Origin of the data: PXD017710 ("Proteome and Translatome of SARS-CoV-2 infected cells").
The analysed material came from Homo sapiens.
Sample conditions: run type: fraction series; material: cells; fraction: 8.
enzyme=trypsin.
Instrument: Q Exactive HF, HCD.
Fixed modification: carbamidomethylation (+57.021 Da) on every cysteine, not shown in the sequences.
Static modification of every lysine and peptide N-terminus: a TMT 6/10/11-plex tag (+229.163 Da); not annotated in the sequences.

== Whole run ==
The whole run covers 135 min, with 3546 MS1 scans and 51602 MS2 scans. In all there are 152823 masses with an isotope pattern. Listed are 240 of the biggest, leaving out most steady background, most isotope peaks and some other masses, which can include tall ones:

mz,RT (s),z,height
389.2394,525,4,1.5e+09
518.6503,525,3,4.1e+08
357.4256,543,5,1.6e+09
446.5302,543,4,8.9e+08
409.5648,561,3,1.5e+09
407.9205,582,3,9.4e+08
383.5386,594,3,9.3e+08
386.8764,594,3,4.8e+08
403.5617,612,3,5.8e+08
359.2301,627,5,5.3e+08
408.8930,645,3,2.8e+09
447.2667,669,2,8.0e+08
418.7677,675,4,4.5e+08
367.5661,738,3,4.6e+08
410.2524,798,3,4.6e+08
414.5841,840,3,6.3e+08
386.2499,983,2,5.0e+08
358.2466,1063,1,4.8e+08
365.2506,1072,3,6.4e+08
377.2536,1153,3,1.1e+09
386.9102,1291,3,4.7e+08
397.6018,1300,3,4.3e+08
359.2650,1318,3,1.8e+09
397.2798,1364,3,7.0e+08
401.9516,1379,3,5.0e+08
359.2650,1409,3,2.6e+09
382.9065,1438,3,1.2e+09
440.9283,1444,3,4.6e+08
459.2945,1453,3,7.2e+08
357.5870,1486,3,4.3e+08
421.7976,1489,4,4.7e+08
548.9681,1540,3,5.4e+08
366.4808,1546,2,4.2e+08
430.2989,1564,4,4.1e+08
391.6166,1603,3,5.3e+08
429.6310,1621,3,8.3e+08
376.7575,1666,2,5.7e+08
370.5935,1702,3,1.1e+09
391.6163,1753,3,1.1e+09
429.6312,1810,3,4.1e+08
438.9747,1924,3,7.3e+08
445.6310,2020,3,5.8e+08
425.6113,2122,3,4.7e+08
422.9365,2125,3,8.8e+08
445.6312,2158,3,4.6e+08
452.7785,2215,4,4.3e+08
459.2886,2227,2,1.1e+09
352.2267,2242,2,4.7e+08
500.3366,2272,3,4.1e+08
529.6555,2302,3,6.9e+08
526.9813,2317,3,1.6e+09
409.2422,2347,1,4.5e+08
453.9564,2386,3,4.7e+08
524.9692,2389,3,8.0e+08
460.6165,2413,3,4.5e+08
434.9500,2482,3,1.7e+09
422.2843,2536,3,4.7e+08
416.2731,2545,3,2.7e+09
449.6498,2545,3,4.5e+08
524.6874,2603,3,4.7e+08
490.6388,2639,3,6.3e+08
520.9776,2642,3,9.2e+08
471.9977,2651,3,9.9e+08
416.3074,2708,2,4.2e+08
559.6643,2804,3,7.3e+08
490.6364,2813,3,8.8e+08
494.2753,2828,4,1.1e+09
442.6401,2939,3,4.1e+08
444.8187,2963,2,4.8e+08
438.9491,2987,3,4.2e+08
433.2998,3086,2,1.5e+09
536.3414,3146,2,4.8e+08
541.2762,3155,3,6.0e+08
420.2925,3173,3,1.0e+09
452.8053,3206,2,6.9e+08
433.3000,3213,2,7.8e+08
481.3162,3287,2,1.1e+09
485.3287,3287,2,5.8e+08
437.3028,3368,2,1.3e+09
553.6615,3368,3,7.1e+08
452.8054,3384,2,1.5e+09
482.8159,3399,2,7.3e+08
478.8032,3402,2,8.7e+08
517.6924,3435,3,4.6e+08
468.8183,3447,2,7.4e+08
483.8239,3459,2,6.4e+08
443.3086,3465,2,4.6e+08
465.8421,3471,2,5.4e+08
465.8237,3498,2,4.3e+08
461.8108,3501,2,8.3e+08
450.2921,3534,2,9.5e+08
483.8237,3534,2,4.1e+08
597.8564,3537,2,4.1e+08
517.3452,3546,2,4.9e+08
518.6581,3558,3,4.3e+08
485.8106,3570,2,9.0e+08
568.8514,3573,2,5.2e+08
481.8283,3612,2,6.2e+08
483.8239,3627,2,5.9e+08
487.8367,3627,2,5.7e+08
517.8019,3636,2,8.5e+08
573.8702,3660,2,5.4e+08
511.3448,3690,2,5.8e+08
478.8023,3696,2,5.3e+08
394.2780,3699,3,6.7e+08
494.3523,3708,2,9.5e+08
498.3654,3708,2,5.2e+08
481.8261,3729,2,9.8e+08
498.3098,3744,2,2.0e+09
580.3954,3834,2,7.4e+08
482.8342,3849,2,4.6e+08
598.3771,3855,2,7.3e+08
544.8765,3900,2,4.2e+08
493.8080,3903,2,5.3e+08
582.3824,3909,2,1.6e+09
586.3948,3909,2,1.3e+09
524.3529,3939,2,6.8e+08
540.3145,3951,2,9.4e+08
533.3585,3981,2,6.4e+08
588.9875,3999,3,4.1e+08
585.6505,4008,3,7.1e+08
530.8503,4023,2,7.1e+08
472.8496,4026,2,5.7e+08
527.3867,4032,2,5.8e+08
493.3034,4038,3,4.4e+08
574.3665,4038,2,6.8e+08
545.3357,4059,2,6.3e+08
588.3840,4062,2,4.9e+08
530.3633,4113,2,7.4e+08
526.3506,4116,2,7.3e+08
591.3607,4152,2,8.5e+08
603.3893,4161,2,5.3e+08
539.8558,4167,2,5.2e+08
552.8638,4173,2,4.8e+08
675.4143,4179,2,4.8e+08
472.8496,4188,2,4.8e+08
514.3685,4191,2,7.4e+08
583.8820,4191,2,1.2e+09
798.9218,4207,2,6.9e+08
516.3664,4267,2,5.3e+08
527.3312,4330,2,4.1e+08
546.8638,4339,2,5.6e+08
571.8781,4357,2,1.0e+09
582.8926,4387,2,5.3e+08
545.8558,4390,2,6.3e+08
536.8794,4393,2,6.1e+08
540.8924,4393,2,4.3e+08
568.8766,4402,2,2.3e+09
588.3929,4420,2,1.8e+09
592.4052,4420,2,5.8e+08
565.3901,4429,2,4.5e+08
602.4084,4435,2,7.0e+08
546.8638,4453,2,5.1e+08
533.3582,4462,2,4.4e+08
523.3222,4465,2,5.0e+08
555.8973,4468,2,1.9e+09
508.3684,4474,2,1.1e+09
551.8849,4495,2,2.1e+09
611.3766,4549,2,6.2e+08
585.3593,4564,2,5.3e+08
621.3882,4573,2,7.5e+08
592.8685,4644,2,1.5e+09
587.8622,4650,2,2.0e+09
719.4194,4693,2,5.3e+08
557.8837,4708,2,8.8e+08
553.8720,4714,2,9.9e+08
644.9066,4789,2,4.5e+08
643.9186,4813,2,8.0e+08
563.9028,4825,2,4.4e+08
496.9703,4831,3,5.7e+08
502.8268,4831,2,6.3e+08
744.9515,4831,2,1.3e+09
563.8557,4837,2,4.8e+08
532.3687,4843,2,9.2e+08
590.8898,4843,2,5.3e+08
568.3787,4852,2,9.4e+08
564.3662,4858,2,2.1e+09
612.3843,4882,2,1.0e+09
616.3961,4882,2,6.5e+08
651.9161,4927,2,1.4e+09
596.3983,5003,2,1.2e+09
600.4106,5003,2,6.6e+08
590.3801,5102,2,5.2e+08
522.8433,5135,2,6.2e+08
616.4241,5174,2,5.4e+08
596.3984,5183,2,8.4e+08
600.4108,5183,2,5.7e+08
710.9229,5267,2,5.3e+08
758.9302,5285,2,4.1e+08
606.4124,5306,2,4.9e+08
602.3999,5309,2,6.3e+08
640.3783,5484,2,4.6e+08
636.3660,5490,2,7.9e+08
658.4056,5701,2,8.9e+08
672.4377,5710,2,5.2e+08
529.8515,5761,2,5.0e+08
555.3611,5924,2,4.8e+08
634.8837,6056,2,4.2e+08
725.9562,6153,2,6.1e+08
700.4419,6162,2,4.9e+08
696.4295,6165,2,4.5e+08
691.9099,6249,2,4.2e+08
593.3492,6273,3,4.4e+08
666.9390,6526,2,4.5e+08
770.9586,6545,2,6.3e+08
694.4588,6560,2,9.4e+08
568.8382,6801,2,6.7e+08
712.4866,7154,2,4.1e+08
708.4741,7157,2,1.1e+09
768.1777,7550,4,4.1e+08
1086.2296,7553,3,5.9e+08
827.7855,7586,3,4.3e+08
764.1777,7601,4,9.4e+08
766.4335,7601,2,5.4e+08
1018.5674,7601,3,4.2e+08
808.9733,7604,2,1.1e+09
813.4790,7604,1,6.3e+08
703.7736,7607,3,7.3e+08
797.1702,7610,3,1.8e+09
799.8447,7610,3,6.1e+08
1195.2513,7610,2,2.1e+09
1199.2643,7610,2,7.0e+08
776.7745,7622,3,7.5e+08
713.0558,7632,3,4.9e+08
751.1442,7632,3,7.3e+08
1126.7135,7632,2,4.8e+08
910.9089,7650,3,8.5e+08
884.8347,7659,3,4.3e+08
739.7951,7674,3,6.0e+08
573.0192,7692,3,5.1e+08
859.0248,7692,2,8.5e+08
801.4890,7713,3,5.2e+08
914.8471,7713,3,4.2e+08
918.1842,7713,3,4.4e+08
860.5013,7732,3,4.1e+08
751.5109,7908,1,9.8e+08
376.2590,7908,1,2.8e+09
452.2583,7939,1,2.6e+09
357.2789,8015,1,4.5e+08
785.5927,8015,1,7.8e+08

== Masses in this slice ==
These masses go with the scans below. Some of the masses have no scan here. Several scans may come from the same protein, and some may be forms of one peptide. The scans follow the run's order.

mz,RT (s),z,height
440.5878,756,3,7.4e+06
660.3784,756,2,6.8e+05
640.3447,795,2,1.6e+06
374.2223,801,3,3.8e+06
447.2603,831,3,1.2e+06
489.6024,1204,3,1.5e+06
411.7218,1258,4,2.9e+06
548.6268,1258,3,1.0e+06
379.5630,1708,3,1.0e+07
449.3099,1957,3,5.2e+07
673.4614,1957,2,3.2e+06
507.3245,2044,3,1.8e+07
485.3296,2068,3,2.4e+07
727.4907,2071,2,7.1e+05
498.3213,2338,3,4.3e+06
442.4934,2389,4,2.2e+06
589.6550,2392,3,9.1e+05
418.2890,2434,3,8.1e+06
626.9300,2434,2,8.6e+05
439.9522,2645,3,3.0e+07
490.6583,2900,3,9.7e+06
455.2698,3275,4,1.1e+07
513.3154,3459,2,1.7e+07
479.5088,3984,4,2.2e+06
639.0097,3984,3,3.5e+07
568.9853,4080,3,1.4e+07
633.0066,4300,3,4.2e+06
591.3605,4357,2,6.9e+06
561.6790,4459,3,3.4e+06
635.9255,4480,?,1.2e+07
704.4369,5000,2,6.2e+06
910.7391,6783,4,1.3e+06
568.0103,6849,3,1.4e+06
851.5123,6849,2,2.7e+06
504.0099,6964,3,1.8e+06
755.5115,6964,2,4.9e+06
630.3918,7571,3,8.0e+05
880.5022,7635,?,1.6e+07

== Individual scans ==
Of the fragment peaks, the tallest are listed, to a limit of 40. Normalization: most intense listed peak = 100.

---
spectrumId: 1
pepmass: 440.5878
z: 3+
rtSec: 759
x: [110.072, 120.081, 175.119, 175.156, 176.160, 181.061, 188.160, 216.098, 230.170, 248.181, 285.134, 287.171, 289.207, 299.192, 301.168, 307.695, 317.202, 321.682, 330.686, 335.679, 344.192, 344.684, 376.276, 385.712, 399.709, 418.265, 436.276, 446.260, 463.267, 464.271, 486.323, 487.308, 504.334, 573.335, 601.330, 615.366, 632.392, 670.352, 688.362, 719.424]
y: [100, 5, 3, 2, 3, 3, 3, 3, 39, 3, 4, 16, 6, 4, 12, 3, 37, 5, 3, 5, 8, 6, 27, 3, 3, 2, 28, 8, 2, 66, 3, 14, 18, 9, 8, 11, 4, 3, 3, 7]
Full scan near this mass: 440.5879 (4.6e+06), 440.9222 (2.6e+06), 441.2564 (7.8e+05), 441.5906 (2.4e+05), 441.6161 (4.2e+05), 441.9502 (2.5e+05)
Leading candidate: SFHSQQK, 99%
Fragment matches: 376.28 -> y1, 504.33 -> y2, 632.39 -> y3, 719.42 -> y4, 317.20 -> b1, 464.27 -> b2, 601.33 -> b3, 301.17 -> b3²⁺, 688.36 -> b4, 344.68 -> b4²⁺, 486.32 -> y2-H2O, 487.31 -> y2-NH3, 615.37 -> y3-NH3, 446.26 -> b2-H2O, 670.35 -> b4-H2O, 335.68 -> b4-H2O²⁺, 399.71 -> b5-H2O²⁺, 289.21 -> a1, 436.28 -> a2, 573.34 -> a3, 216.10 -> int SQ, 285.13 -> int FH, 110.07 -> imm. H, 120.08 -> imm. F, 230.17 -> intact tag

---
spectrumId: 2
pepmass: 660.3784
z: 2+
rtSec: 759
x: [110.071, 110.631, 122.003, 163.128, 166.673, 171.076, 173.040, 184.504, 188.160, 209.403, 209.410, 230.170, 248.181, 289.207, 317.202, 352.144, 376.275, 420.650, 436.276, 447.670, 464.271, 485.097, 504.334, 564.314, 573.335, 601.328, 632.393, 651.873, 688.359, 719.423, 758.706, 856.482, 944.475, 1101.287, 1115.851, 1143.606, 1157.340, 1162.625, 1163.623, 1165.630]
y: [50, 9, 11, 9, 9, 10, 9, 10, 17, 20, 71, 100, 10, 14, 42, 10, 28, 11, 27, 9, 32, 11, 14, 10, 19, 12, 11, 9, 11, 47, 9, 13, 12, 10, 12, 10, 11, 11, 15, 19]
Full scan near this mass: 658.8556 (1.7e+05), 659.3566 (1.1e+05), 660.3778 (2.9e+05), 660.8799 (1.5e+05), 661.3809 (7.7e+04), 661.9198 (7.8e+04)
The same neutral mass as scan 1, in a different charge state and at about the same time. Shared peaks include that scan's b1, b2, b3, b4, y1, y2, y3 and y4.
Leading candidate: SFHSQQK, 99%
Fragment matches: 376.28 -> y1, 504.33 -> y2, 632.39 -> y3, 719.42 -> y4, 856.48 -> y5, 317.20 -> b1, 464.27 -> b2, 601.33 -> b3, 688.36 -> b4, 944.48 -> b6, 289.21 -> a1, 436.28 -> a2, 573.34 -> a3, 110.07 -> imm. H, 230.17 -> intact tag

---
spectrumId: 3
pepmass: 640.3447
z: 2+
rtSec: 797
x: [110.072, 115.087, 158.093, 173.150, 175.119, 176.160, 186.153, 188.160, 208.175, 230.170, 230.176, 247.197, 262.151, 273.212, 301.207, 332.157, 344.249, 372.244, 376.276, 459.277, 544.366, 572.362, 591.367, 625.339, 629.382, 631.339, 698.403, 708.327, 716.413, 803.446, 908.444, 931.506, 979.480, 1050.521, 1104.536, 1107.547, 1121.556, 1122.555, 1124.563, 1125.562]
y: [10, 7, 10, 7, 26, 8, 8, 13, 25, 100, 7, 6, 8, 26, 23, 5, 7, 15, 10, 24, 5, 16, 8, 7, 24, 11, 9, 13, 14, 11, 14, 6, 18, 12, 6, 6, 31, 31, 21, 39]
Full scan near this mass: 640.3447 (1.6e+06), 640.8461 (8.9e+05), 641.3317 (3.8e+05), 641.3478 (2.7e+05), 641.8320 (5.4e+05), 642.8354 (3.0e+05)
Leading candidate: AASLGSSQSSR, 99%
Fragment matches: 175.12 -> y1, 262.15 -> y2, 708.33 -> y7, 908.44 -> y9, 979.48 -> y10, 301.21 -> b1, 372.24 -> b2, 459.28 -> b3, 572.36 -> b4, 629.38 -> b5, 716.41 -> b6, 803.45 -> b7, 931.51 -> b8, 158.09 -> y1-NH3, 332.16 -> y3-NH3, 698.40 -> b6-H2O, 273.21 -> a1, 344.25 -> a2, 544.37 -> a4, 631.34 -> prec-H2O²⁺, 230.17 -> intact tag

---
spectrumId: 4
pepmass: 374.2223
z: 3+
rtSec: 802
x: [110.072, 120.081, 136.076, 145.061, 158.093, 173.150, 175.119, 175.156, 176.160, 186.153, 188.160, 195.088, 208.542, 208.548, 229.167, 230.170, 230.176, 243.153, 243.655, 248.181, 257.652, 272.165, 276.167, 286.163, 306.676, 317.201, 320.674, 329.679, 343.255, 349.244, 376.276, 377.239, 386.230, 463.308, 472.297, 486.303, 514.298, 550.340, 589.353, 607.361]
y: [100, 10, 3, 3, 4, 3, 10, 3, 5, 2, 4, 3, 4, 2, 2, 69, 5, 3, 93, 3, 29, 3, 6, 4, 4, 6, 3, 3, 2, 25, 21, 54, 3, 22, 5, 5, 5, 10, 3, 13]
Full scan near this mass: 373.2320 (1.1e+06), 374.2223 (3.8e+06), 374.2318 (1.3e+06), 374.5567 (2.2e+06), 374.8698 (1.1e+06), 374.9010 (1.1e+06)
Leading candidate: unknown

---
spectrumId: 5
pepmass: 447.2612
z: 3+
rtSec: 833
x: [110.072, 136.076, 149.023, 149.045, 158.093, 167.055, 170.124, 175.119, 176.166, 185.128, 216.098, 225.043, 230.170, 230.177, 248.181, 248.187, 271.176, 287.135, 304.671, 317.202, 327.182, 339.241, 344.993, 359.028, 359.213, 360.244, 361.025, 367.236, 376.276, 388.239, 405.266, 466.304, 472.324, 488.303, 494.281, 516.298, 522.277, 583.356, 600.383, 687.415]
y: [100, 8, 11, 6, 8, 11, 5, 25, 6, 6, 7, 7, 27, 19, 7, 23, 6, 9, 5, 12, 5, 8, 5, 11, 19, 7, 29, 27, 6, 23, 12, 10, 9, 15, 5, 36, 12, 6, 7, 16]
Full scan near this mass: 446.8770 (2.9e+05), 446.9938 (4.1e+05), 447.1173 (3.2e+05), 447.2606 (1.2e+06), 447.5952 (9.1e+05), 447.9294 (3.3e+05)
Leading candidate: SAQHSQALLR, 99%
Fragment matches: 175.12 -> y1, 472.32 -> y4, 600.38 -> y5, 687.42 -> y6, 317.20 -> b1, 388.24 -> b2, 516.30 -> b3, 327.18 -> b4²⁺, 158.09 -> y1-NH3, 271.18 -> y2-NH3, 583.36 -> y5-NH3, 360.24 -> a2, 488.30 -> a3, 185.13 -> int AL, 216.10 -> int SQ, 287.14 -> int SQA, 110.07 -> imm. H, 230.17 -> intact tag

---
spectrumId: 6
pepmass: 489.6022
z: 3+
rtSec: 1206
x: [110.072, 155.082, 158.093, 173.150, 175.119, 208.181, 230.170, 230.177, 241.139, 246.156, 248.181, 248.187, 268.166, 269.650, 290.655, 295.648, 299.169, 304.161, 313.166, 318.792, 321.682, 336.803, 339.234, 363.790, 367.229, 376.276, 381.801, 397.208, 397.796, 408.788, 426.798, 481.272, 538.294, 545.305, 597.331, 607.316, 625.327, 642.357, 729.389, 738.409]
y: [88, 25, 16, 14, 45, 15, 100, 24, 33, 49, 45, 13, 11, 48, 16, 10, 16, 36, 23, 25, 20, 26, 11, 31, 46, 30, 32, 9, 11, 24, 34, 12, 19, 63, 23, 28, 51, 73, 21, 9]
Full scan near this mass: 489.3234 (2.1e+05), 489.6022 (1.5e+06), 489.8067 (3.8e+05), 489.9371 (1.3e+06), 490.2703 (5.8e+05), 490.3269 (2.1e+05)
Leading candidate: HNGSLSPGLEAR, 99%
Fragment matches: 175.12 -> y1, 246.16 -> y2, 545.31 -> y5, 642.36 -> y6, 321.68 -> y6²⁺, 729.39 -> y7, 367.23 -> b1, 481.27 -> b2, 241.14 -> b2²⁺, 538.29 -> b3, 269.65 -> b3²⁺, 625.33 -> b4, 313.17 -> b4²⁺, 738.41 -> b5, 158.09 -> y1-NH3, 607.32 -> b4-H2O, 304.16 -> b4-H2O²⁺, 339.23 -> a1, 597.33 -> a4, 155.08 -> int PG, 268.17 -> int PGL, 397.21 -> int PGLE, 110.07 -> imm. H, 230.17 -> intact tag

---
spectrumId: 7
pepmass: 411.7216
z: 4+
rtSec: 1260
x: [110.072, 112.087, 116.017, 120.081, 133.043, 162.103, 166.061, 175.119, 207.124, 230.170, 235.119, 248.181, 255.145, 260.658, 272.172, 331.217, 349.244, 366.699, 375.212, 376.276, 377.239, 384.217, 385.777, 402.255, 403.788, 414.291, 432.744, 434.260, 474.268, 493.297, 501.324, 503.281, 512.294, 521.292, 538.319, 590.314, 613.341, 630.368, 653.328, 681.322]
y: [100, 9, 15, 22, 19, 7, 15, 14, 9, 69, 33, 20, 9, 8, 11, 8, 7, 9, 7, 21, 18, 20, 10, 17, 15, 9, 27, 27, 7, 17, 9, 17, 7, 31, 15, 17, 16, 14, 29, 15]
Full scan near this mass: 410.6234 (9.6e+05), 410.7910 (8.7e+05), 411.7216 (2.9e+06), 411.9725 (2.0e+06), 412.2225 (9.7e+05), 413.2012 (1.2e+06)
Leading candidate: FGSCVPHTTRPR, 99%
Fragment matches: 175.12 -> y1, 272.17 -> y2, 630.37 -> y5, 384.22 -> y6²⁺, 432.74 -> y7²⁺, 377.24 -> b1, 434.26 -> b2, 521.29 -> b3, 681.32 -> b4, 255.15 -> y2-NH3, 512.29 -> y4-NH3, 613.34 -> y5-NH3, 375.21 -> y6-H2O²⁺, 503.28 -> b3-H2O, 349.24 -> a1, 493.30 -> a3, 653.33 -> a4, 207.12 -> int PH-CO, 235.12 -> int PH, 110.07 -> imm. H, 112.09 -> imm. R-NH3, 120.08 -> imm. F, 133.04 -> imm. C(cam), 230.17 -> intact tag

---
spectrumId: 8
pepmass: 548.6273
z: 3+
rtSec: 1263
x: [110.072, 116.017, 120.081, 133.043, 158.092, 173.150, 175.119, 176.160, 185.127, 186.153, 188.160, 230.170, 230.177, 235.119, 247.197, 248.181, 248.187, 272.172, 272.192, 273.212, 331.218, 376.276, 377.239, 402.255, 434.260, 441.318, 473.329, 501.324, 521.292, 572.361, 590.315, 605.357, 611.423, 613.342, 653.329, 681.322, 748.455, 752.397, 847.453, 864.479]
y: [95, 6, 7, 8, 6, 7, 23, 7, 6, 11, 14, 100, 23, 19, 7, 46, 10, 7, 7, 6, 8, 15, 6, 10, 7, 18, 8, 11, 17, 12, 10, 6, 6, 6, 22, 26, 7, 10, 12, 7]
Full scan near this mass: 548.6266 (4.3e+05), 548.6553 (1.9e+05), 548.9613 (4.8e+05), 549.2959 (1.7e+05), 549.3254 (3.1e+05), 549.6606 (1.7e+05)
The same neutral mass as scan 7, in a different charge state and at about the same time. The peaks in common include that scan's b1, b2, b3, b4, y1 and y2.
Leading candidate: FGSCVPHTTRPR, 99%
Fragment matches: 175.12 -> y1, 272.17 -> y2, 864.48 -> y7, 377.24 -> b1, 434.26 -> b2, 521.29 -> b3, 681.32 -> b4, 158.09 -> y1-NH3, 613.34 -> y5-NH3, 847.45 -> y7-NH3, 653.33 -> a4, 110.07 -> imm. H, 120.08 -> imm. F, 133.04 -> imm. C(cam), 230.17 -> intact tag

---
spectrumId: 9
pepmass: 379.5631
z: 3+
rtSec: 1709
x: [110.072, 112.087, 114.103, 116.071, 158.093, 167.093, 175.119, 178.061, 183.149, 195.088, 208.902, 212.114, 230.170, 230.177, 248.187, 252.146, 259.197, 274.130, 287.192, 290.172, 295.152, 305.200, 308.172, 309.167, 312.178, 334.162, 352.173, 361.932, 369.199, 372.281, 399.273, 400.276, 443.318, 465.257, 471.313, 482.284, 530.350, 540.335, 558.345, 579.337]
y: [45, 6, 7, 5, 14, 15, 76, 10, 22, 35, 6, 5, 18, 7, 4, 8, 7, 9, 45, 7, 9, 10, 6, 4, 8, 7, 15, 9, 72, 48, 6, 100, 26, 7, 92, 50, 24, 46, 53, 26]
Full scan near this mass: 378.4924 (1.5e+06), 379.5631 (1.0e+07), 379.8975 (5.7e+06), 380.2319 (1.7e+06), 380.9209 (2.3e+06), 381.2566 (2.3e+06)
Leading candidate: GLASPLGHR, 99%
Fragment matches: 175.12 -> y1, 312.18 -> y2, 369.20 -> y3, 482.28 -> y4, 579.34 -> y5, 290.17 -> y5²⁺, 287.19 -> b1, 400.28 -> b2, 471.31 -> b3, 558.35 -> b4, 158.09 -> y1-NH3, 295.15 -> y2-NH3, 352.17 -> y3-NH3, 465.26 -> y4-NH3, 540.34 -> b4-H2O, 259.20 -> a1, 372.28 -> a2, 443.32 -> a3, 530.35 -> a4, 167.09 -> int GH-CO, 195.09 -> int GH, 308.17 -> int LGH, 110.07 -> imm. H, 112.09 -> imm. R-NH3, 230.17 -> intact tag

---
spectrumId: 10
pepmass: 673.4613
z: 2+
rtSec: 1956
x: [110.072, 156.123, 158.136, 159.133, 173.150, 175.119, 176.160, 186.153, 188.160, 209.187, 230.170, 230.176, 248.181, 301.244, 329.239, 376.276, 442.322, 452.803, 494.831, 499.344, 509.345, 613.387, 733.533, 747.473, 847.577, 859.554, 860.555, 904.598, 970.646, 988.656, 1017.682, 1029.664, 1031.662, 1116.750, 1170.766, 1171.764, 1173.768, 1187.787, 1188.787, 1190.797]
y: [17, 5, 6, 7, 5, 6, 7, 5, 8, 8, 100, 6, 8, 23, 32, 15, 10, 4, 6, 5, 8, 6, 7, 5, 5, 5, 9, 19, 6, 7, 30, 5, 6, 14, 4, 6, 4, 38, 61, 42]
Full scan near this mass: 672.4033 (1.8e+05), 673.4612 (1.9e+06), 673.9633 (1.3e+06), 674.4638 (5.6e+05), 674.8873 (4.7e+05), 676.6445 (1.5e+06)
Leading candidate: VIGKGGK, 85%
Fragment matches: 376.28 -> y1, 847.58 -> y4, 904.60 -> y5, 452.80 -> y5²⁺, 1017.68 -> y6, 509.35 -> y6²⁺, 329.24 -> b1, 442.32 -> b2, 499.34 -> b3, 970.65 -> b6, 301.24 -> a1, 230.17 -> intact tag

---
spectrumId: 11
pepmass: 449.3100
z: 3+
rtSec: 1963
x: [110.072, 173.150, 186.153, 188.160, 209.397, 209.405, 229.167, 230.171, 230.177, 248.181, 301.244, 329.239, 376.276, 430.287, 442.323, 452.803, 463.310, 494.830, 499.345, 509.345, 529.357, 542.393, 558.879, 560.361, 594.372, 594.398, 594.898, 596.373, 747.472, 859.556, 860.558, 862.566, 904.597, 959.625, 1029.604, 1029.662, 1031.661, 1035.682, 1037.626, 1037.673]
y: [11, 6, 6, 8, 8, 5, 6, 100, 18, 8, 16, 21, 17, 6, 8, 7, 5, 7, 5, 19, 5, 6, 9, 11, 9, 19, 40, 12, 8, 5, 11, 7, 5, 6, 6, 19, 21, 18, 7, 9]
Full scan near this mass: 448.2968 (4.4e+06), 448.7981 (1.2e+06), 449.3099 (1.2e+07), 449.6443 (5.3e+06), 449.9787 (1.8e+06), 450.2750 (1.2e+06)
The same neutral mass as scan 10, in a different charge state and at about the same time. Shared peaks include scan 10's b1, b2, b3, y1, y5, y5²⁺ and y6²⁺.
Leading candidate: VIGKGGK, 85%
Fragment matches: 376.28 -> y1, 904.60 -> y5, 452.80 -> y5²⁺, 509.35 -> y6²⁺, 329.24 -> b1, 442.32 -> b2, 499.35 -> b3, 301.24 -> a1, 230.17 -> intact tag

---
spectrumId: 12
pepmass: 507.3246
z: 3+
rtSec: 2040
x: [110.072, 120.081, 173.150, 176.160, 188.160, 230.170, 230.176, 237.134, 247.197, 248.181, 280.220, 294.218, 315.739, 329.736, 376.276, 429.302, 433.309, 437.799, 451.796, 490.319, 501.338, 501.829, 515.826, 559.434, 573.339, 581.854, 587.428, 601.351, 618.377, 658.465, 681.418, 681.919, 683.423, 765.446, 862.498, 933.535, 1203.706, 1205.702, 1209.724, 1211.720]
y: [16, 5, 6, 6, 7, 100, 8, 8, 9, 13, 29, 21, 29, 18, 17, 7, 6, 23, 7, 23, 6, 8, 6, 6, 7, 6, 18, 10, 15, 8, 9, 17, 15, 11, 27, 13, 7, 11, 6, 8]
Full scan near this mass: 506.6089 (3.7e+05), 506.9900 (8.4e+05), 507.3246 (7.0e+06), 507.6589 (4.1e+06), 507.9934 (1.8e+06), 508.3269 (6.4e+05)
Leading candidate: KAPFQNK, 99%
Fragment matches: 376.28 -> y1, 490.32 -> y2, 618.38 -> y3, 765.45 -> y4, 862.50 -> y5, 933.54 -> y6, 587.43 -> b1, 294.22 -> b1²⁺, 658.47 -> b2, 329.74 -> b2²⁺, 451.80 -> b4²⁺, 515.83 -> b5²⁺, 601.35 -> y3-NH3, 559.43 -> a1, 120.08 -> imm. F, 230.17 -> intact tag

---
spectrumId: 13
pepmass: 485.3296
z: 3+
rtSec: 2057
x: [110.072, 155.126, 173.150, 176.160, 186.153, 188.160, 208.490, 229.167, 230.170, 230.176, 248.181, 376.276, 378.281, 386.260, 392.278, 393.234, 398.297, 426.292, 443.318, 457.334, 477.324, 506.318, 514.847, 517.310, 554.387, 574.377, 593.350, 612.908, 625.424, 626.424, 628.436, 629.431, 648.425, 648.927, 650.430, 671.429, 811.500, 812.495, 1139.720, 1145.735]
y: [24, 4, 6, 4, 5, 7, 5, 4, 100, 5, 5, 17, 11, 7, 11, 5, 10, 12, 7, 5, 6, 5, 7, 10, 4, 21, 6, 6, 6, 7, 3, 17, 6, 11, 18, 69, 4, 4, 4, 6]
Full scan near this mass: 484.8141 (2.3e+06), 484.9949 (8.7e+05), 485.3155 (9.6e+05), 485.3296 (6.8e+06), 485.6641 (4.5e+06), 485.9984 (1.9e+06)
Leading candidate: PVKPPTK, 99%
Fragment matches: 376.28 -> y1, 477.32 -> y2, 574.38 -> y3, 671.43 -> y4, 514.85 -> y5²⁺, 426.29 -> b2, 392.28 -> b3²⁺, 398.30 -> a2, 554.39 -> int VKP, 230.17 -> intact tag

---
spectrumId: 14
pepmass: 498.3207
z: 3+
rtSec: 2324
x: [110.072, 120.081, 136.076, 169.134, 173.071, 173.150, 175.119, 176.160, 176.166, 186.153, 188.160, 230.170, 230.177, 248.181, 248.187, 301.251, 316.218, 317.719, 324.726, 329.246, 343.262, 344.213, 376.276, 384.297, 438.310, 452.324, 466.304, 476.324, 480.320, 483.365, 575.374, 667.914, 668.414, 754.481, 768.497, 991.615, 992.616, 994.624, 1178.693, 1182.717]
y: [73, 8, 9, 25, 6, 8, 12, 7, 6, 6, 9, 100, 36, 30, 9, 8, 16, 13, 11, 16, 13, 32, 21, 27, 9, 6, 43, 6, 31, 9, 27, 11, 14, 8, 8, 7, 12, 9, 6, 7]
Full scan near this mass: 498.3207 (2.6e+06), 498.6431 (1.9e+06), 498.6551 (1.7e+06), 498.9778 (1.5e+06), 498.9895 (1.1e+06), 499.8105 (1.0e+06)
Leading candidate: NPTAFKK, 98%
Fragment matches: 376.28 -> y1, 476.32 -> y4²⁺, 575.37 -> y6²⁺, 344.21 -> b1, 316.22 -> a1, 120.08 -> imm. F, 230.17 -> intact tag

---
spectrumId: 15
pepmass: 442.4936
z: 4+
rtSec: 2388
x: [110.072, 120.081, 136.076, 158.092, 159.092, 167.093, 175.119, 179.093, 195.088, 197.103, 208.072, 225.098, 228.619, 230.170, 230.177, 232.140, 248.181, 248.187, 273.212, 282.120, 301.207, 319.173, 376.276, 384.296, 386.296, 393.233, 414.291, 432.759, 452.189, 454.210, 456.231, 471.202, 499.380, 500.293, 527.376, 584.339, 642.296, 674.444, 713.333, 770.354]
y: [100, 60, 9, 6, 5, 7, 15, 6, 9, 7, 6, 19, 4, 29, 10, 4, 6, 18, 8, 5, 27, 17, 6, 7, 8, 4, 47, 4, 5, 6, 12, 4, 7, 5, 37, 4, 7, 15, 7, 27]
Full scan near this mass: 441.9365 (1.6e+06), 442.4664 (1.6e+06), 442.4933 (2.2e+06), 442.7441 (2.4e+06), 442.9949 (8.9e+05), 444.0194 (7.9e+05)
Leading candidate: ALIFVSHGAGEHSGR, 99%
Fragment matches: 175.12 -> y1, 232.14 -> y2, 319.17 -> y3, 456.23 -> y4, 228.62 -> y4²⁺, 642.30 -> y6, 713.33 -> y7, 770.35 -> y8, 454.21 -> y9²⁺, 301.21 -> b1, 414.29 -> b2, 527.38 -> b3, 674.44 -> b4, 158.09 -> y1-NH3, 273.21 -> a1, 386.30 -> a2, 499.38 -> a3, 167.09 -> int HG-CO, 195.09 -> int HG, 197.10 -> int SH-CO, 225.10 -> int SH, 282.12 -> int SHG, 110.07 -> imm. H, 120.08 -> imm. F, 230.17 -> intact tag

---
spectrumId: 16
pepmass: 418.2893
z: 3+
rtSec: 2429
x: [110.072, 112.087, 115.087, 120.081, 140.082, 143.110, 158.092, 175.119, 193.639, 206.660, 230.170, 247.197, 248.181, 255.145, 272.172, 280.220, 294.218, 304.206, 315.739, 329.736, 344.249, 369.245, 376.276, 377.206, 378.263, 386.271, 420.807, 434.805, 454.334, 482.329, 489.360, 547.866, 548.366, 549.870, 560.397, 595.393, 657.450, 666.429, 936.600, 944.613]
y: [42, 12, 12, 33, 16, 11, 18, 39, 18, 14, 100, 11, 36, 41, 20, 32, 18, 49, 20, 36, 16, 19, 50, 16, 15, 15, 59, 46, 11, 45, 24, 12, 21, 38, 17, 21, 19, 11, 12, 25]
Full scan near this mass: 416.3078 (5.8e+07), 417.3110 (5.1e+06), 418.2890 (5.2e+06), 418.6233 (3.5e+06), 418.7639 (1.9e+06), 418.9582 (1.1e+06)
Leading candidate: KAPLLPR, 99%
Fragment matches: 175.12 -> y1, 272.17 -> y2, 595.39 -> y5, 666.43 -> y6, 294.22 -> b1²⁺, 329.74 -> b2²⁺, 378.26 -> b3²⁺, 434.81 -> b4²⁺, 158.09 -> y1-NH3, 255.15 -> y2-NH3, 112.09 -> imm. R-NH3, 230.17 -> intact tag

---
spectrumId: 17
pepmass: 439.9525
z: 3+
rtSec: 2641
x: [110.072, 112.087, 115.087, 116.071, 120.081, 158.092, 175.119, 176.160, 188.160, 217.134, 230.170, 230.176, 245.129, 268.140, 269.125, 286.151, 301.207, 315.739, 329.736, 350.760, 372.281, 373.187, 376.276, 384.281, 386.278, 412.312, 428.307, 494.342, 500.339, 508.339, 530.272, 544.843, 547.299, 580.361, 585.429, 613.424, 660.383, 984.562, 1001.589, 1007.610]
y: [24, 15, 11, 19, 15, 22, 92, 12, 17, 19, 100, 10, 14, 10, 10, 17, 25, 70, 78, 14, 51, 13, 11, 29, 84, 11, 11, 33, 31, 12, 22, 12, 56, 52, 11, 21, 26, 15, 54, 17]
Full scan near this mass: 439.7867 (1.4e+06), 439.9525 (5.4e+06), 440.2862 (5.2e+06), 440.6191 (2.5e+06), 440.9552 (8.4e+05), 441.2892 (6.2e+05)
Leading candidate: AKLERSR, 15% / AKELSRR, 10%
Fragment matches (best match): 175.12 -> y1, 547.30 -> y4, 660.38 -> y5, 301.21 -> b1, 329.74 -> b2²⁺, 386.28 -> b3²⁺, 158.09 -> y1-NH3, 530.27 -> y4-NH3, 112.09 -> imm. R-NH3, 230.17 -> intact tag

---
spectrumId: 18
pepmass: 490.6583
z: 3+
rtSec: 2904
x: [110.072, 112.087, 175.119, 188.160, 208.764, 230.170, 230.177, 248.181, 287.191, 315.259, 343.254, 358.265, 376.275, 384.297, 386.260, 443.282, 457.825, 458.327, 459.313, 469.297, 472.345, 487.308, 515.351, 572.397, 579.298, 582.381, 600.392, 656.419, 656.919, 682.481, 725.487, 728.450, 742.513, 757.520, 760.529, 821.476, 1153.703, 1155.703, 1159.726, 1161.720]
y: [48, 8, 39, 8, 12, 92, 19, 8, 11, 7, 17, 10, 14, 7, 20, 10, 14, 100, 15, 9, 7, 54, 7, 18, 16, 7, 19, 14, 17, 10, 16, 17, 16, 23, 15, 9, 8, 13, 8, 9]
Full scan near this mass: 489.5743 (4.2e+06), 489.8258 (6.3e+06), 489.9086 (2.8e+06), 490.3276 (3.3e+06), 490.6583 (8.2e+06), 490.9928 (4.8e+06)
Leading candidate: GVTIQPLKR, 99%
Fragment matches: 175.12 -> y1, 742.51 -> y4, 287.19 -> b1, 386.26 -> b2, 487.31 -> b3, 600.39 -> b4, 728.45 -> b5, 515.35 -> y2-NH3, 725.49 -> y4-NH3, 469.30 -> b3-H2O, 582.38 -> b4-H2O, 358.27 -> a2, 459.31 -> a3, 572.40 -> a4, 112.09 -> imm. R-NH3, 230.17 -> intact tag

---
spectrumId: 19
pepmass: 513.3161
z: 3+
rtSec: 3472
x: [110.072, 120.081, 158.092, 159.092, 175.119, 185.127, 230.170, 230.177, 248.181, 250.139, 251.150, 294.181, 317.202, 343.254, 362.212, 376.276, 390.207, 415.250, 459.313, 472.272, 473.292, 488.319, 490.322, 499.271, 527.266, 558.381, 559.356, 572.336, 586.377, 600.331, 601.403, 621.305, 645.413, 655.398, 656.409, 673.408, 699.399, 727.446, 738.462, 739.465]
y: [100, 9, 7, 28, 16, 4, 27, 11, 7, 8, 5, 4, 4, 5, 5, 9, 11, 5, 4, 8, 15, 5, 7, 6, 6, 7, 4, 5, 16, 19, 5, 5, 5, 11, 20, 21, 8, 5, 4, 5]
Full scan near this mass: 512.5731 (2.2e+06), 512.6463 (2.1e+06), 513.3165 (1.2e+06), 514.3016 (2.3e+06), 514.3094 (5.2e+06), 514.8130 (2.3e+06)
Leading candidate: NAGQVVHLTLVR with an M+2 precursor, 99%
Fragment matches: 175.12 -> y1, 488.32 -> y4, 601.40 -> y5, 738.46 -> y6, 415.25 -> b2, 472.27 -> b3, 600.33 -> b4, 699.40 -> b5, 158.09 -> y1-NH3, 572.34 -> a4, 110.07 -> imm. H, 230.17 -> intact tag, 739.47 -> y6 13C

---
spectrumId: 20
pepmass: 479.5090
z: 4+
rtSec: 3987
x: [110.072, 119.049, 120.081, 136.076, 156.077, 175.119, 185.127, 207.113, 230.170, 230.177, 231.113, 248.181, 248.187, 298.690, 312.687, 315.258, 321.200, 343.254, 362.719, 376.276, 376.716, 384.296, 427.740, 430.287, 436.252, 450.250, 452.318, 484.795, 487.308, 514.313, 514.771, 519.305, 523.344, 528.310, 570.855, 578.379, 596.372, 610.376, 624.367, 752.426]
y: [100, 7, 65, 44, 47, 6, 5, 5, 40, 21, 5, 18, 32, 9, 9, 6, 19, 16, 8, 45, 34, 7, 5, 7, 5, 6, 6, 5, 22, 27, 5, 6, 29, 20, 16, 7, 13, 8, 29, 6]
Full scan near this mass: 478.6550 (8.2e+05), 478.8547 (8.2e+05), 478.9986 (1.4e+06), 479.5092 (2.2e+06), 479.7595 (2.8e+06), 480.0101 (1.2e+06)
Leading candidate: LSGHQFENYSFK, 99%
Fragment matches: 376.28 -> y1, 523.34 -> y2, 610.38 -> y3, 343.25 -> b1, 430.29 -> b2, 487.31 -> b3, 624.37 -> b4, 312.69 -> b4²⁺, 752.43 -> b5, 376.72 -> b5²⁺, 450.25 -> b6²⁺, 514.77 -> b7²⁺, 315.26 -> a1, 596.37 -> a4, 110.07 -> imm. H, 120.08 -> imm. F, 136.08 -> imm. Y, 230.17 -> intact tag

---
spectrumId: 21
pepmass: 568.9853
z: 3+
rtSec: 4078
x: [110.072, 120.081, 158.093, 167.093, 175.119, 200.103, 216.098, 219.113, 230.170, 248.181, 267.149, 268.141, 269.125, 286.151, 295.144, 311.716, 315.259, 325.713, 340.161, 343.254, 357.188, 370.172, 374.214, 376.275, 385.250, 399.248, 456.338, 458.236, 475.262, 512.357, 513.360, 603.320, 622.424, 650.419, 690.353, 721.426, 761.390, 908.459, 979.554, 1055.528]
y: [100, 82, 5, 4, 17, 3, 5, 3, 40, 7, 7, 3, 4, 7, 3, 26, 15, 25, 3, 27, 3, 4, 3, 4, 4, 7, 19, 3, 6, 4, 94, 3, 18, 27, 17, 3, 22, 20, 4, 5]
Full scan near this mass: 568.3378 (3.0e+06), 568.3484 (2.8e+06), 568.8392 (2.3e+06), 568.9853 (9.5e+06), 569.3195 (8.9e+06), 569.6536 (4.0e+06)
Leading candidate: IIGHFFASQTAQR, 99%
Fragment matches: 175.12 -> y1, 374.21 -> y3, 475.26 -> y4, 603.32 -> y5, 690.35 -> y6, 761.39 -> y7, 908.46 -> y8, 1055.53 -> y9, 343.25 -> b1, 456.34 -> b2, 513.36 -> b3, 650.42 -> b4, 325.71 -> b4²⁺, 399.25 -> b5²⁺, 158.09 -> y1-NH3, 286.15 -> y2-NH3, 357.19 -> y3-NH3, 458.24 -> y4-NH3, 315.26 -> a1, 622.42 -> a4, 200.10 -> int AQ, 216.10 -> int SQ, 219.11 -> int FA, 267.15 -> int FF-CO, 295.14 -> int FF, 110.07 -> imm. H, 120.08 -> imm. F, 230.17 -> intact tag

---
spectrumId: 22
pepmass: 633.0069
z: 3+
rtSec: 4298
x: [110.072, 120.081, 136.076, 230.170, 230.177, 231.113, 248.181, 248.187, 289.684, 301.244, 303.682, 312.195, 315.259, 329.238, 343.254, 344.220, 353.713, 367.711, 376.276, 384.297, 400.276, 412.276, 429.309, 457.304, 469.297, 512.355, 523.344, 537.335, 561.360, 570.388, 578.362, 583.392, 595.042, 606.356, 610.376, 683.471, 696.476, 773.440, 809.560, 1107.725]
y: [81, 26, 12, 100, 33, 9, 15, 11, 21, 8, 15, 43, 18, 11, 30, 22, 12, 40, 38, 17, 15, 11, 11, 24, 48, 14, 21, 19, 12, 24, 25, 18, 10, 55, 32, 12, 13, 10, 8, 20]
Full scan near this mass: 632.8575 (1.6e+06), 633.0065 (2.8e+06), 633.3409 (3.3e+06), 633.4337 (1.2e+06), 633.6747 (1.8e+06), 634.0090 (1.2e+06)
Compared with scan 20, the neutral mass is about 18.01 Da lighter. Shared peaks include scan 20's b1, y1, y2 and y3. Moved by the same mass, divided by the ion's charge: scan 20's b2 to 412.28, b3 to 469.30, b4 to 606.36, b4²⁺ to 303.68, b5²⁺ to 367.71.
Leading candidate: LS[Dehydrated]GHQFENYSFK, 90%
Fragment matches: 376.28 -> y1, 523.34 -> y2, 610.38 -> y3, 773.44 -> y4, 343.25 -> b1, 412.28 -> b2, 469.30 -> b3, 606.36 -> b4, 303.68 -> b4²⁺, 367.71 -> b5²⁺, 315.26 -> a1, 578.36 -> a4, 110.07 -> imm. H, 120.08 -> imm. F, 136.08 -> imm. Y, 230.17 -> intact tag

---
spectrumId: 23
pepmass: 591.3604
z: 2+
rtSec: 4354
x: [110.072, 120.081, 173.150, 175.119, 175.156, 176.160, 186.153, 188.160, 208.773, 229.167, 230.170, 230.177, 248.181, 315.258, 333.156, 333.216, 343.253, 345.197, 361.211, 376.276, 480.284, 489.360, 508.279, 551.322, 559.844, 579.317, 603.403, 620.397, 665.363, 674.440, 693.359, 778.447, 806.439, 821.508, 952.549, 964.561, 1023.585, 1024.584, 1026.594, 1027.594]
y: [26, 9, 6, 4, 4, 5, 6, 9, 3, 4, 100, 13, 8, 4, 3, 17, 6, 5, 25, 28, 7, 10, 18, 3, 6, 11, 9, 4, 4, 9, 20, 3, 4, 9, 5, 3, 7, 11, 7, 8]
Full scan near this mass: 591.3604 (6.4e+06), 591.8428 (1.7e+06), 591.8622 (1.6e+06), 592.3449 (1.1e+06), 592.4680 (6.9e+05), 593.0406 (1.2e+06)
Leading candidate: MFAGGLK, 95%
Fragment matches: 376.28 -> y1, 489.36 -> y2, 603.40 -> y4, 674.44 -> y5, 821.51 -> y6, 361.21 -> b1, 508.28 -> b2, 579.32 -> b3, 693.36 -> b5, 806.44 -> b6, 333.22 -> a1, 480.28 -> a2, 551.32 -> a3, 665.36 -> a5, 778.45 -> a6, 333.16 -> int FAGG, 120.08 -> imm. F, 230.17 -> intact tag

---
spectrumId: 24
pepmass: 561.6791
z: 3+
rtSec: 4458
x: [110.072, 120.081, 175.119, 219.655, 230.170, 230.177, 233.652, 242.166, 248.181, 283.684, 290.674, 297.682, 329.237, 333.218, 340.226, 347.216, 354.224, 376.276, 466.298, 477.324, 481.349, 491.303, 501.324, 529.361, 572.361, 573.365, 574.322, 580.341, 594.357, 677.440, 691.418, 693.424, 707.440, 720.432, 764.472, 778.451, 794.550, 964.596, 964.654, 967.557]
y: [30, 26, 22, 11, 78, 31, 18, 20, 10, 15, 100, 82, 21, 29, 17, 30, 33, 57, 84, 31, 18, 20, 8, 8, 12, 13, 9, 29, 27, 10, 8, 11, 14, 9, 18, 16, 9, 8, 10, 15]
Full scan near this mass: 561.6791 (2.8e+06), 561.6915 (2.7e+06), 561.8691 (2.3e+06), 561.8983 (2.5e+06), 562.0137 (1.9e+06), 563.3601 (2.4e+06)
Leading candidate: VHNLLVSSLDK, 99%
Fragment matches: 376.28 -> y1, 491.30 -> y2, 691.42 -> y4, 778.45 -> y5, 329.24 -> b1, 466.30 -> b2, 233.65 -> b2²⁺, 580.34 -> b3, 290.67 -> b3²⁺, 693.42 -> b4, 347.22 -> b4²⁺, 110.07 -> imm. H, 230.17 -> intact tag

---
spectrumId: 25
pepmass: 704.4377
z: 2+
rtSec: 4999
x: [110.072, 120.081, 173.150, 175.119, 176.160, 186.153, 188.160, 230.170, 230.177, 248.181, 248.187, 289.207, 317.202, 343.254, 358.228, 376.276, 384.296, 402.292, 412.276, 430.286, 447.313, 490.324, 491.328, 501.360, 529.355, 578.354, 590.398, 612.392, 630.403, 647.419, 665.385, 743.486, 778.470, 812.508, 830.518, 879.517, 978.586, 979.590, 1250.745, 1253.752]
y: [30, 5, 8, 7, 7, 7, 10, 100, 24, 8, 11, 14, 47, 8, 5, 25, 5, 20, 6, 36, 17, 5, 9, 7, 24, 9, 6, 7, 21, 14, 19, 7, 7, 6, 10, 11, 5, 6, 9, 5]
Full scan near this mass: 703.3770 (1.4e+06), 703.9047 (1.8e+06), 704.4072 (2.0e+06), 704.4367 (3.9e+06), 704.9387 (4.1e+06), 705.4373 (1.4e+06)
Leading candidate: SIVTLSMAK, 99%
Fragment matches: 376.28 -> y1, 447.31 -> y2, 578.35 -> y3, 665.39 -> y4, 778.47 -> y5, 879.52 -> y6, 978.59 -> y7, 317.20 -> b1, 430.29 -> b2, 529.36 -> b3, 630.40 -> b4, 743.49 -> b5, 830.52 -> b6, 412.28 -> b2-H2O, 612.39 -> b4-H2O, 812.51 -> b6-H2O, 289.21 -> a1, 402.29 -> a2, 501.36 -> a3, 230.17 -> intact tag, 979.59 -> y7 13C

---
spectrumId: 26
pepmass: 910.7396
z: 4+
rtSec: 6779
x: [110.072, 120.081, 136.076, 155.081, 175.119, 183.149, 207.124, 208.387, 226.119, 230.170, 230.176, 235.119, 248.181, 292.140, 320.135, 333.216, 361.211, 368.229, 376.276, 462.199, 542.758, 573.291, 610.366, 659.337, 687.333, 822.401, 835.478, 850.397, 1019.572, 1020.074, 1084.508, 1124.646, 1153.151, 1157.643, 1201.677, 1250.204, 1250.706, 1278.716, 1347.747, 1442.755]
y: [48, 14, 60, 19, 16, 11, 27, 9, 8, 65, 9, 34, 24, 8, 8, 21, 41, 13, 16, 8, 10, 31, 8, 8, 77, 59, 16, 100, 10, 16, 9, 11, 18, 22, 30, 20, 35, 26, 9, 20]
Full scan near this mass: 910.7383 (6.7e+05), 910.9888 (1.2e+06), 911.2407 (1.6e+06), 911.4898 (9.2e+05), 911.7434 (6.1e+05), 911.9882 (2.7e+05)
Leading candidate: MPDGGYPHGPPGPLGLLGVRPGMPPQPQGPAPLR, 90%
Fragment matches: 175.12 -> y1, 610.37 -> y6, 835.48 -> y8, 1157.64 -> y11, 1442.76 -> y14, 1019.57 -> y20²⁺, 1124.65 -> y22²⁺, 1153.15 -> y23²⁺, 1201.68 -> y24²⁺, 1250.20 -> y25²⁺, 1278.72 -> y26²⁺, 361.21 -> b1, 573.29 -> b3, 687.33 -> b5, 850.40 -> b6, 1084.51 -> b8, 542.76 -> b8²⁺, 368.23 -> y3-NH3, 333.22 -> a1, 659.34 -> a5, 822.40 -> a6, 155.08 -> int GP, 207.12 -> int PH-CO, 226.12 -> int PQ, 235.12 -> int PH, 292.14 -> int PHG, 110.07 -> imm. H, 136.08 -> imm. Y, 230.17 -> intact tag, 1020.07 -> y20²⁺ 13C, 1250.71 -> y25²⁺ 13C

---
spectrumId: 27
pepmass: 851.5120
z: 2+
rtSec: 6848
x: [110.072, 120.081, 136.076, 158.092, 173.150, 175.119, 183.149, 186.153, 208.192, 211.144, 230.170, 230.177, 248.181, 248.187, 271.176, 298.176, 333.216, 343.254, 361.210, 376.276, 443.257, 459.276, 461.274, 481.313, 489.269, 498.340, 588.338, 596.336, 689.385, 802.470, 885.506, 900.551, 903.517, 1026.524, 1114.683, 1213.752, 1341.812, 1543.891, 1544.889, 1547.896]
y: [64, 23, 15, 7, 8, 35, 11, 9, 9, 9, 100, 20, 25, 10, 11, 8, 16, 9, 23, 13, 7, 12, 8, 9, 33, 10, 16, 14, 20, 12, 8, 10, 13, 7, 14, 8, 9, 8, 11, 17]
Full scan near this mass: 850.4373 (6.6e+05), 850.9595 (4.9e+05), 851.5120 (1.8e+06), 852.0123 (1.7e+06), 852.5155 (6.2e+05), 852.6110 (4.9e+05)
Leading candidate: MQVTITLTSPIIR, 99%
Fragment matches: 175.12 -> y1, 498.34 -> y4, 900.55 -> y8, 1114.68 -> y10, 1213.75 -> y11, 1341.81 -> y12, 361.21 -> b1, 489.27 -> b2, 588.34 -> b3, 689.39 -> b4, 802.47 -> b5, 903.52 -> b6, 158.09 -> y1-NH3, 271.18 -> y2-NH3, 481.31 -> y4-NH3, 885.51 -> b6-H2O, 333.22 -> a1, 461.27 -> a2, 298.18 -> int SPI, 230.17 -> intact tag

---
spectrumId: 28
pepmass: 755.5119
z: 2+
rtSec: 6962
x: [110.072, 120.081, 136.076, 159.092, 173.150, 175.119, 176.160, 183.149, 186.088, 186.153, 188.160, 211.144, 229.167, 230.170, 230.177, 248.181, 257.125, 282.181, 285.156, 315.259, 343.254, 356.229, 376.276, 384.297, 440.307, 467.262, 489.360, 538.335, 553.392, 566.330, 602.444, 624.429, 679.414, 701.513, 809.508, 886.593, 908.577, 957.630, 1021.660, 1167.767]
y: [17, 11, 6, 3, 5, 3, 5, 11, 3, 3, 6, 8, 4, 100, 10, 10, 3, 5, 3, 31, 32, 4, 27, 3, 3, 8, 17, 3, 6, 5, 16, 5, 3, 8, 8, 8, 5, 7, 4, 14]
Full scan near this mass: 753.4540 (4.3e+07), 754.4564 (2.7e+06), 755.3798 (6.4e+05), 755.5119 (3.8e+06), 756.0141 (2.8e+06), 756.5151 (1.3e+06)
Leading candidate: LPLAGQVLLK, 99%
Fragment matches: 376.28 -> y1, 489.36 -> y2, 602.44 -> y3, 701.51 -> y4, 886.59 -> y6, 957.63 -> y7, 1167.77 -> y9, 343.25 -> b1, 440.31 -> b2, 553.39 -> b3, 624.43 -> b4, 809.51 -> b6, 908.58 -> b7, 1021.66 -> b8, 315.26 -> a1, 183.15 -> int PL-CO, 186.09 -> int GQ, 211.14 -> int PL, 257.13 -> int AGQ, 282.18 -> int PLA, 285.16 -> int GQV, 467.26 -> int PLAGQ, 566.33 -> int PLAGQV, 230.17 -> intact tag

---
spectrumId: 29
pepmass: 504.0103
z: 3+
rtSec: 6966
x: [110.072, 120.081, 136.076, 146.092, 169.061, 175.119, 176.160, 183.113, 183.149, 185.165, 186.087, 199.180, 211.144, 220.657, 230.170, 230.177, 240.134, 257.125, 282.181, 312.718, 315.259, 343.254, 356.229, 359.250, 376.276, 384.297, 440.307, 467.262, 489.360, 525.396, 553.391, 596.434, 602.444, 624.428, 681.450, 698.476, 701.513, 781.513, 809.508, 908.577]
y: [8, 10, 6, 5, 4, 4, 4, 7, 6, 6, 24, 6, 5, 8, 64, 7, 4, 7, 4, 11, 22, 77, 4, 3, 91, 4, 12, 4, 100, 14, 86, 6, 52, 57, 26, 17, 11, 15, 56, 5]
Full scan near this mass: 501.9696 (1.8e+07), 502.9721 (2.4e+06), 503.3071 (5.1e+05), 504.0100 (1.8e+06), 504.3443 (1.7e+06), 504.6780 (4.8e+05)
Same neutral mass as scan 28, in a different charge state and at about the same time. Shared peaks include scan 28's b3, b4, b6, b7, y1, y2, y3 and y4.
Leading candidate: LPLAGQVLLK, 99%
Fragment matches: 376.28 -> y1, 489.36 -> y2, 602.44 -> y3, 701.51 -> y4, 343.25 -> b1, 440.31 -> b2, 553.39 -> b3, 624.43 -> b4, 681.45 -> b5, 809.51 -> b6, 908.58 -> b7, 359.25 -> y1-NH3, 315.26 -> a1, 525.40 -> a3, 596.43 -> a4, 781.51 -> a6, 183.15 -> int PL-CO, 186.09 -> int GQ, 211.14 -> int PL, 257.13 -> int AGQ, 282.18 -> int PLA, 467.26 -> int PLAGQ, 230.17 -> intact tag

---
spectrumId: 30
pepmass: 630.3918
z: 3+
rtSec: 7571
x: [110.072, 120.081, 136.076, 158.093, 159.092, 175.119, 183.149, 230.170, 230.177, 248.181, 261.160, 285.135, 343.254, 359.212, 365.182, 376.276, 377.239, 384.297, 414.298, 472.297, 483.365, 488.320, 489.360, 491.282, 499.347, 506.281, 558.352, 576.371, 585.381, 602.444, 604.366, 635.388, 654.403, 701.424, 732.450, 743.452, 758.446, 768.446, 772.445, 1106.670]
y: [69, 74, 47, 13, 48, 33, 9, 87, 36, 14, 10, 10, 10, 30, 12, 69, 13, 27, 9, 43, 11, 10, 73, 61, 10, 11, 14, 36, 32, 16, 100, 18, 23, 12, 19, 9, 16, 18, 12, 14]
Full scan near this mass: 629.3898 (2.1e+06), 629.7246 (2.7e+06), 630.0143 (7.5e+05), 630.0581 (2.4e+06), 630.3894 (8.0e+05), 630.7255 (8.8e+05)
Leading candidate: FNIPPSTLSTILK, 99%
Fragment matches: 376.28 -> y1, 489.36 -> y2, 602.44 -> y3, 377.24 -> b1, 491.28 -> b2, 604.37 -> b3, 701.42 -> b4, 576.37 -> a3, 120.08 -> imm. F, 230.17 -> intact tag

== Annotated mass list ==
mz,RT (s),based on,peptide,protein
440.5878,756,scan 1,SFHSQQK,PATJ
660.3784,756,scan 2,SFHSQQK,PATJ
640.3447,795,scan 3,AASLGSSQSSR,CAST
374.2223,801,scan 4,unknown,-
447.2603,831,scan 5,SAQHSQALLR,KLHL22
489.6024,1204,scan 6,HNGSLSPGLEAR,TNKS1BP1
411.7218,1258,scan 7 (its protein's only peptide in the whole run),FGSCVPHTTRPR,DLG3 (rests on one peptide)
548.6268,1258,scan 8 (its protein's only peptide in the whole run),FGSCVPHTTRPR,DLG3 (rests on one peptide)
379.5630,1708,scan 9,GLASPLGHR,GTF3C2
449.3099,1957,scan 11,VIGKGGK,IGF2BP2 (or a close relative)
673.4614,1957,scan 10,VIGKGGK,IGF2BP2 (or a close relative)
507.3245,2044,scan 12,KAPFQNK,ZFR
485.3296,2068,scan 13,PVKPPTK,CAST (or a close relative)
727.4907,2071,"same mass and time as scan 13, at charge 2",PVKPPTK,CAST (or a close relative)
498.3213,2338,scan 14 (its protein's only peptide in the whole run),NPTAFKK,UBE2C (rests on one peptide)
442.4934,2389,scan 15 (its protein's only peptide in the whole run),ALIFVSHGAGEHSGR,MGLL (rests on one peptide)
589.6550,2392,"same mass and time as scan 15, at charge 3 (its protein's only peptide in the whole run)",ALIFVSHGAGEHSGR,MGLL (rests on one peptide)
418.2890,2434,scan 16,KAPLLPR,GTF3C2
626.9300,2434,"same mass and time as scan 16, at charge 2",KAPLLPR,GTF3C2
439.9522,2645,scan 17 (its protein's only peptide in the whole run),AKLERSR (only a guess),"CREBL2, if the peptide is right (rests on one peptide)"
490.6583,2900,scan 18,GVTIQPLKR,MRPL15
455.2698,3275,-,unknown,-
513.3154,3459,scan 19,NAGQVVHLTLVR with an M+2 precursor,PATJ
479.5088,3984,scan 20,LSGHQFENYSFK,IGF2BP2
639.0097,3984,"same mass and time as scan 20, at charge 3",LSGHQFENYSFK,IGF2BP2
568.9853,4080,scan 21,IIGHFFASQTAQR,IGF2BP2
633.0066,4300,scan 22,LS[Dehydrated]GHQFENYSFK,IGF2BP2
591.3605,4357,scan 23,MFAGGLK,KLHL22
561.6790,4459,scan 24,VHNLLVSSLDK,HEATR5B
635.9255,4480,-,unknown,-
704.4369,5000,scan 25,SIVTLSMAK,HEATR5B
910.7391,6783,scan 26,MPDGGYPHGPPGPLGLLGVRPGMPPQPQGPAPLR,ZFR
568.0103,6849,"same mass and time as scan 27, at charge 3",MQVTITLTSPIIR,ZFR
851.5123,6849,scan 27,MQVTITLTSPIIR,ZFR
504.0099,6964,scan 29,LPLAGQVLLK,IGF2BP2
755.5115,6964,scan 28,LPLAGQVLLK,IGF2BP2
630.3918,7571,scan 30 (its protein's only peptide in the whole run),FNIPPSTLSTILK,CENPB (rests on one peptide)
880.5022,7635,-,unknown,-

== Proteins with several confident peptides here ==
- Scans 1, 2 and 19: 2 peptides of InaD-like protein (PATJ, Q8NI35). These scans cover residues 440-451 and 836-842 of its 1801 residues.
- Scans 3 and 13: 2 peptides of Isoform 5 of Calpastatin (CAST, P20810-5). These scans cover residues 49-59 and 678-684 of its 756 residues. 1 of the peptides could also come from a close relative.
- Scans 5 and 23: 2 peptides of Kelch-like protein 22 (KLHL22, Q53GT1). These scans cover residues 29-38 and 78-84 of its 634 residues.
- Scans 9 and 16: 2 peptides of General transcription factor 3C polypeptide 2 (GTF3C2, Q8WUA4). These scans cover residues 489-495 and 868-876 of its 911 residues.
- Scans 10, 11, 20, 21, 22, 28 and 29: 4 peptides of Insulin-like growth factor 2 mRNA-binding protein 2 (IGF2BP2, Q9Y6M1). These scans cover residues 28-37, 140-151, 524-530 and 561-573 of its 599 residues. 1 of the peptides could also come from a close relative.
- Scans 12, 26 and 27: 3 peptides of Zinc finger RNA-binding protein (ZFR, Q96KR1). These scans cover residues 311-317, 684-717 and 861-873 of its 1074 residues.
- Scans 24 and 25: 2 peptides of HEAT repeat-containing protein 5B (HEATR5B, Q9P2D3). These scans cover residues 1388-1398 and 1814-1822 of its 2071 residues.